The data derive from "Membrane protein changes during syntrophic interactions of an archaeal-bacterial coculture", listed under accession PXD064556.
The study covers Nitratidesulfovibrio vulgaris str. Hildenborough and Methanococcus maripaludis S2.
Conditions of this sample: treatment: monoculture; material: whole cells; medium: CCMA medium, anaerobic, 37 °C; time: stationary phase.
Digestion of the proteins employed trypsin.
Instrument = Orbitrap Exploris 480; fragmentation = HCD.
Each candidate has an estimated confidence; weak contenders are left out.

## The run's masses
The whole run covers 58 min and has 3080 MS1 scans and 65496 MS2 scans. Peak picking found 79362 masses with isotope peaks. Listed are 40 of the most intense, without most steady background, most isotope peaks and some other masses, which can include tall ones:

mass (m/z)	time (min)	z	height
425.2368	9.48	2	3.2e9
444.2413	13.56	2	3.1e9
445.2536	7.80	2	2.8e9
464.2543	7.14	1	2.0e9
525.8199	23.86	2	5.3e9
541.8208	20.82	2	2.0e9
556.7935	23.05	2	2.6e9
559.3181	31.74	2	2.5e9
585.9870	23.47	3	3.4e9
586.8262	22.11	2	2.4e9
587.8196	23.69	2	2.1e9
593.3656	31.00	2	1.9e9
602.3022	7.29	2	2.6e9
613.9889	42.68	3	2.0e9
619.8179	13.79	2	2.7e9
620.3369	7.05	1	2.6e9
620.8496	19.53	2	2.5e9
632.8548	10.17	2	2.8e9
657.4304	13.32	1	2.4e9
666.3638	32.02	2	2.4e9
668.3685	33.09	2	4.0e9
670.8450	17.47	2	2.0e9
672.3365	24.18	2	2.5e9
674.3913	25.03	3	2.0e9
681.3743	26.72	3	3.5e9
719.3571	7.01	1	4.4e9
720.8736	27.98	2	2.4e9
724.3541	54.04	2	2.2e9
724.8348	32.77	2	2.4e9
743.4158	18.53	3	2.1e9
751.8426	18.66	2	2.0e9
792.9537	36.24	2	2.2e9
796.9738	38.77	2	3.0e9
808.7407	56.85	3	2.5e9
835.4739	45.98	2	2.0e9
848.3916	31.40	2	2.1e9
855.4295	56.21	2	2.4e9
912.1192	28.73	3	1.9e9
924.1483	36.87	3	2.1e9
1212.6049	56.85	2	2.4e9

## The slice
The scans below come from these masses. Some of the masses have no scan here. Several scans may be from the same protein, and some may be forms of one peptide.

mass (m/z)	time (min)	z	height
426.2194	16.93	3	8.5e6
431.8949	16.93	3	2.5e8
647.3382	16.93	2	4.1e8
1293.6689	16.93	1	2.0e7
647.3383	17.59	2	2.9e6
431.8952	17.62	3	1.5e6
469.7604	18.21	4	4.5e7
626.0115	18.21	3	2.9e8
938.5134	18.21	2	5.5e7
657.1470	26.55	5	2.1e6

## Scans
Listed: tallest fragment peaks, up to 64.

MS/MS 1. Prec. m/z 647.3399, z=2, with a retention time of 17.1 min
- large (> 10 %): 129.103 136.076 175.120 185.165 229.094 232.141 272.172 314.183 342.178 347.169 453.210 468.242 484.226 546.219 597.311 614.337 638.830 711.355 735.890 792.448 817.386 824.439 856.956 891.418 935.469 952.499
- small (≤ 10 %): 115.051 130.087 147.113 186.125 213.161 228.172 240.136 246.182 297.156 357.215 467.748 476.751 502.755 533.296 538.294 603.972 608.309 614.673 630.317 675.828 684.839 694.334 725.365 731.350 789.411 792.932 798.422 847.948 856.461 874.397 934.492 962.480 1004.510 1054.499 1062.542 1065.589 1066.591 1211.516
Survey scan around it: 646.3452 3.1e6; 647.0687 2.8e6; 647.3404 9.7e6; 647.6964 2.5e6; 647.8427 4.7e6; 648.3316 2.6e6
Labelled peaks: y1 +R at 175.12 | y2 +G at 232.14 | y3 +D at 347.17 | y4 +H at 484.23 | y5 +L at 597.31 | y6 +N at 711.36 | y7 +L at 824.44 | y8 +Q at 952.50 | y8++ at 476.75 | y9 +I at 1065.59 | y9++ at 533.30 | b2 +GG at 115.05 | b3 +N at 229.09 | b4 +I at 342.18 | b10 at 1062.54 | y6-NH3 at 694.33 | y8-H2O at 934.49 | y8-NH3 at 935.47 | y8-H2O++ at 467.75 | y8-NH3++ at 468.24 | b5-NH3 at 453.21 | a4 at 314.18 | prec-NH3++ at 638.83 | y9 iso1 at 1066.59
Matches:
1) GGNIQLNLHDGR (confidence 99%)

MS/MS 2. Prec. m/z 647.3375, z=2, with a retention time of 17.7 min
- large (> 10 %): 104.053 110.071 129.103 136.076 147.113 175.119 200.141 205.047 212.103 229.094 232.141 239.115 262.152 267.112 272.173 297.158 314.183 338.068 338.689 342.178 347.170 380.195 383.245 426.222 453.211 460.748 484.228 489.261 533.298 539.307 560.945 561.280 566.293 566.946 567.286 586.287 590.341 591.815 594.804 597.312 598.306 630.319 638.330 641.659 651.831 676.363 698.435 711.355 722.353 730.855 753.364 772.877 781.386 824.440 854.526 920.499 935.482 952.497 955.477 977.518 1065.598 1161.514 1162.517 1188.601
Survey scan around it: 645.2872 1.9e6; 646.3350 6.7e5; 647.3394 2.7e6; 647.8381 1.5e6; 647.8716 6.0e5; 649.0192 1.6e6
The same precursor as scan 1. Shared peaks include scan 1's y2, y3, y4, y5, y6, y7, y8 and y9++.
Labelled peaks: y1 +R at 175.12 | y2 +G at 232.14 | y3 +D at 347.17 | y4 +H at 484.23 | y5 +L at 597.31 | y6 +N at 711.36 | y7 +L at 824.44 | y8 +Q at 952.50 | y9++ +I at 533.30 | b3 +GGN at 229.09 | b4 +I at 342.18 | b5-NH3 at 453.21 | b6-NH3 at 566.29 | a4 at 314.18 | prec-H2O++ at 638.33 | immonium H at 110.07
Matches:
1) GGNIQLNLHDGR (confidence 99%)

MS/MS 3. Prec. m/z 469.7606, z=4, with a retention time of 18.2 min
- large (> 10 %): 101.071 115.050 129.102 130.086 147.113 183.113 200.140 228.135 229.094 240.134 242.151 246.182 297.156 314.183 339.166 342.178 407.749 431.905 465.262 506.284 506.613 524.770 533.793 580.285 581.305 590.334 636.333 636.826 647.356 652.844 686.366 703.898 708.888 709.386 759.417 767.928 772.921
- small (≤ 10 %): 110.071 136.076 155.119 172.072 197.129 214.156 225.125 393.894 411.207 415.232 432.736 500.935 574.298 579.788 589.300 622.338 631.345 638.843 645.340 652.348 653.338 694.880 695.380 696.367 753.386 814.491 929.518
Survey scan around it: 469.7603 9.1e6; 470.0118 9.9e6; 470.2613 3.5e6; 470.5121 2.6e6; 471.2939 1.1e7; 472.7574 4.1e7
Compared with scan 1, this peptide measures about 582.35 Da heavier. Recurring here: that scan's b2, b3 and b4. Moved by the same mass, divided by the ion's charge: scan 1's y2 to 814.49 (y7 here), y3 to 929.52 (y8 here), y8++ to 767.93 (y13++ here).
Labelled peaks: y1 +K at 147.11 | y2 +V at 246.18 | y7 at 814.49 | y7++ at 407.75 | y8 +D at 929.52 | y8++ at 465.26 | y9++ +H at 533.79 | y10++ +L at 590.33 | y10+++ at 393.89 | y11++ +N at 647.36 | y11+++ at 431.91 | y12++ +L at 703.90 | y13++ +Q at 767.93 | b2 +GG at 115.05 | b3 +N at 229.09 | b4 +I at 342.18 | y1-H2O at 129.10 | y1-NH3 at 130.09 | y11-NH3++ at 638.84 | y12-NH3++ at 695.38 | y13-NH3++ at 759.42 | a4 at 314.18 | int GN at 172.07 | int NI-CO at 200.14 | int IQ-CO at 214.16 | int NI at 228.14 | int IQ at 242.15 | immonium Q at 101.07 | immonium H at 110.07
Matches:
1) GGNIQLNLHDGRNQIVK (confidence 99%)

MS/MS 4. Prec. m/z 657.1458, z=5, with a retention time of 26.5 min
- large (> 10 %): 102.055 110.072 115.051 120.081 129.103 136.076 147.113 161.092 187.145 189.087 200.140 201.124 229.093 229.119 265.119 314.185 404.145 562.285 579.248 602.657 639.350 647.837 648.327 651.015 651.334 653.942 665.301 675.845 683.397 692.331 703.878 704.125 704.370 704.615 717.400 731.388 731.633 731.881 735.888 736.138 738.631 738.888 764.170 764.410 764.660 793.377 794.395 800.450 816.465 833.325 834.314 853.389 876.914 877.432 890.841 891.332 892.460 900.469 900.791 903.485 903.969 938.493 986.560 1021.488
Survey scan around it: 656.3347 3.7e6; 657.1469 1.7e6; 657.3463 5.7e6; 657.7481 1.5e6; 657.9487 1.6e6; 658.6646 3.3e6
Against scan 3, the neutral mass is about 1405.68 Da heavier. Recurring here: scan 3's b2, b3 and y1. Moved by the same mass, divided by the ion's charge: scan 3's y11+++ to 900.47 (y24+++ here).
Labelled peaks: y1 +K at 147.11 | y7 at 853.39 | y10++ +AAK at 562.29 | y24+++ at 900.47 | b2 +GG at 115.05 | b3 +N at 229.09 | y1-H2O at 129.10 | y17-NH3++ at 938.49 | immonium E at 102.06 | immonium H at 110.07 | immonium Y at 136.08
Matches:
1) GGNIQLNLHDGRNQIVKVSDAAKAEEDVYK (confidence 60%)
Another precursor seems to contribute: EYEVTIEDMGK (2+), giving y5 at 579.25 | y6 at 692.33 | y7 at 793.38 | y9 at 1021.49

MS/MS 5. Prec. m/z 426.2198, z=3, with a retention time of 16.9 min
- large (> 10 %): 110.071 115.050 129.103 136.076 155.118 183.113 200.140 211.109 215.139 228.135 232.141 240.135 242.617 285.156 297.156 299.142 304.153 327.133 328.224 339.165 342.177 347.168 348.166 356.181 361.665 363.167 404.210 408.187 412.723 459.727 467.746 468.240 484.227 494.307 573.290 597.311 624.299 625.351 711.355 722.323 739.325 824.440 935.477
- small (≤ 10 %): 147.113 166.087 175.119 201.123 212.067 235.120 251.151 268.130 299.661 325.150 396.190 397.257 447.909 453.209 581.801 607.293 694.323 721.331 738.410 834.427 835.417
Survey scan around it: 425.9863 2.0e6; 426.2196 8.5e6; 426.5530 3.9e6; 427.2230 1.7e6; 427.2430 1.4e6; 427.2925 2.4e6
Compared with scan 2, the neutral mass is about 17.02 Da lighter. The peaks in common include scan 2's b4, y1, y2, y3, y4, y5, y6 and y7. Shifted by that mass: that scan's y8 to 935.48.
Labelled peaks: y1 +R at 175.12 | y2 +G at 232.14 | y3 +D at 347.17 | y4 +H at 484.23 | y4++ at 242.62 | y5 +L at 597.31 | y6 +N at 711.36 | y6++ at 356.18 | y7 +L at 824.44 | y7++ at 412.72 | y8 +Q[Ammonia-loss] at 935.48 | y8++ at 468.24 | y10++ +NI at 581.80 | b2 +GG at 115.05 | b4 +NI at 342.18 | b5 +Q[Ammonia-loss] at 453.21 | y6-NH3 at 694.32 | y7-NH3++ at 404.21 | y8-NH3++ at 459.73 | y10-NH3++ at 573.29 | b3-NH3 at 212.07 | b4-NH3 at 325.15 | int NI-CO at 200.14 | int NI at 228.14 | int LH at 251.15 | int GNI at 285.16 | int NIQ[Ammonia-loss] at 339.17 | int GNIQ[Ammonia-loss] at 396.19 | immonium H at 110.07
Matches:
1) GGNIQ[Ammonia-loss]LNLHDGR (confidence 85%)

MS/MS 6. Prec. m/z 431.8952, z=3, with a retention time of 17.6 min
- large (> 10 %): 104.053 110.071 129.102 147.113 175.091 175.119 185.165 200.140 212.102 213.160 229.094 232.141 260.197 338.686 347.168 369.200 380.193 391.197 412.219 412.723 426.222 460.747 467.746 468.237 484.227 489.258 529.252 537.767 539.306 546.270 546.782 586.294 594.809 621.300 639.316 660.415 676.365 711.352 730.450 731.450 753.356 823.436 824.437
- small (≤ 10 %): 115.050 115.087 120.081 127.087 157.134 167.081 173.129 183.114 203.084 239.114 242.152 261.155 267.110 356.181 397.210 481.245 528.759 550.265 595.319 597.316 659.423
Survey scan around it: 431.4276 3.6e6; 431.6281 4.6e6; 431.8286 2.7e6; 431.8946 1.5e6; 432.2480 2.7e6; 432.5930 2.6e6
The same neutral mass as scan 1, in a different charge state. Recurring here: scan 1's b3, y1, y2, y3, y4, y5, y6 and y7.
Labelled peaks: y1 +R at 175.12 | y2 +G at 232.14 | y3 +D at 347.17 | y4 +H at 484.23 | y5 +L at 597.32 | y6 +N at 711.35 | y6++ at 356.18 | y7 +L at 824.44 | y7++ at 412.72 | b2 +GG at 115.05 | b3 +N at 229.09 | y8-H2O++ at 467.75 | y8-NH3++ at 468.24 | prec-NH3+++ at 426.22 | immonium H at 110.07
Matches:
1) GGNIQLNLHDGR (confidence 99%)
Another precursor seems to contribute: VILEHTSANPNGPFHIGHGR (5+), giving b2 at 213.16 | y3 at 369.20 | y5 at 539.31 | y6 at 676.37 | y7 at 823.44

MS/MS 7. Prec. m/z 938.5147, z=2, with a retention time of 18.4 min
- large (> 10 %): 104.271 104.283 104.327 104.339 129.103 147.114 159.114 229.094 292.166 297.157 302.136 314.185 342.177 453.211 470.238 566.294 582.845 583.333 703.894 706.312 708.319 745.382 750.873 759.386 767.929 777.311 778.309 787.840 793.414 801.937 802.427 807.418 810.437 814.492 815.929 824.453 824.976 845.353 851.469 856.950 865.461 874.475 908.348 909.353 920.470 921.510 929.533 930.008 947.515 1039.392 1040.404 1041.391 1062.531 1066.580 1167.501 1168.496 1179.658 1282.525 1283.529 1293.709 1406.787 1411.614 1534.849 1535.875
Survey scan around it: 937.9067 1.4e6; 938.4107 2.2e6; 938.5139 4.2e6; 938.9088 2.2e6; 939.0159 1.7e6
The same neutral mass as scan 3, at another charge and at about the same time. Shared peaks include scan 3's b3, b4, y1, y7, y8, y12++ and y13++.
Labelled peaks: y1 +K at 147.11 | y7 at 814.49 | y8 +D at 929.53 | y9 +H at 1066.58 | y10 +L at 1179.66 | y11 +N at 1293.71 | y12 +L at 1406.79 | y12++ at 703.89 | y13 +Q at 1534.85 | y13++ at 767.93 | b3 +GGN at 229.09 | b4 +I at 342.18 | b5 +Q at 470.24 | b8 +LNL at 810.44 | b9 +H at 947.52 | b10 +D at 1062.53 | b14++ at 759.39 | b15++ +I at 815.93 | b16++ +V at 865.46 | y1-H2O at 129.10 | b5-NH3 at 453.21 | b6-NH3 at 566.29 | b8-NH3 at 793.41 | b14-NH3++ at 750.87 | b15-NH3++ at 807.42 | b16-NH3++ at 856.95 | a4 at 314.19 | prec-NH3++ at 930.01
Matches:
1) GGNIQLNLHDGRNQIVK (confidence 99%)

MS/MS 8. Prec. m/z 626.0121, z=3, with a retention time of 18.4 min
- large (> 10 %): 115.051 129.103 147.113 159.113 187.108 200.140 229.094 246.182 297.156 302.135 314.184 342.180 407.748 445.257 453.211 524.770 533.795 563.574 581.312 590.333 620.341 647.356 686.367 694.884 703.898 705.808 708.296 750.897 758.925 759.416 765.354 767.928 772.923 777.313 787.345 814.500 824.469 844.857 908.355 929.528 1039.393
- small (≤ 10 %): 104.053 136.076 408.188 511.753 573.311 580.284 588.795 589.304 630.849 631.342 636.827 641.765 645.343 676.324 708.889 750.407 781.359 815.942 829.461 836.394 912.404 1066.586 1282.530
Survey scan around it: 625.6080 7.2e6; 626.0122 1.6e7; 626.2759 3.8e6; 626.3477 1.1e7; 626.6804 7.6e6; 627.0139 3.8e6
Same neutral mass as scan 7, at another charge and at about the same time. Shared peaks include scan 7's b3, b4, y1, y7, y8, y9, y12++ and y13++.
Labelled peaks: y1 +K at 147.11 | y2 +V at 246.18 | y7 at 814.50 | y7++ at 407.75 | y8 +D at 929.53 | y9 +H at 1066.59 | y9++ at 533.80 | y10++ +L at 590.33 | y11++ +N at 647.36 | y12++ +L at 703.90 | y13++ +Q at 767.93 | y14++ +I at 824.47 | b2 +GG at 115.05 | b3 +N at 229.09 | b4 +I at 342.18 | y1-H2O at 129.10 | y12-H2O++ at 694.88 | y13-H2O++ at 758.93 | y13-NH3++ at 759.42 | b5-NH3 at 453.21 | a4 at 314.18 | prec-NH3+++ at 620.34
Matches:
1) GGNIQLNLHDGRNQIVK (confidence 99%)

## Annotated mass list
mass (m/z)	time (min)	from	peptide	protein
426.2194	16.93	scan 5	GGNIQ[Ammonia-loss]LNLHDGR	rps4e
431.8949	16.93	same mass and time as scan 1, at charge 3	GGNIQLNLHDGR	rps4e
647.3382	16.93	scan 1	GGNIQLNLHDGR	rps4e
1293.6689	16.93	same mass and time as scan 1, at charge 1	GGNIQLNLHDGR	rps4e
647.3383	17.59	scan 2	GGNIQLNLHDGR	rps4e
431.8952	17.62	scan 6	GGNIQLNLHDGR	rps4e
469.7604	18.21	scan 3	GGNIQLNLHDGRNQIVK	rps4e
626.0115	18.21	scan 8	GGNIQLNLHDGRNQIVK	rps4e
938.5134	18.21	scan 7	GGNIQLNLHDGRNQIVK	rps4e
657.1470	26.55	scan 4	GGNIQLNLHDGRNQIVKVSDAAKAEEDVYK (uncertain)	rps4e, if the peptide is right

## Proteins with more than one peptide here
- Scans 1, 2, 3, 5, 6, 7 and 8: 2 peptides of Small ribosomal subunit protein eS4 (rps4e, P62428). These scans cover residues 133-149 of its 244 residues. Scan 4 may belong here too.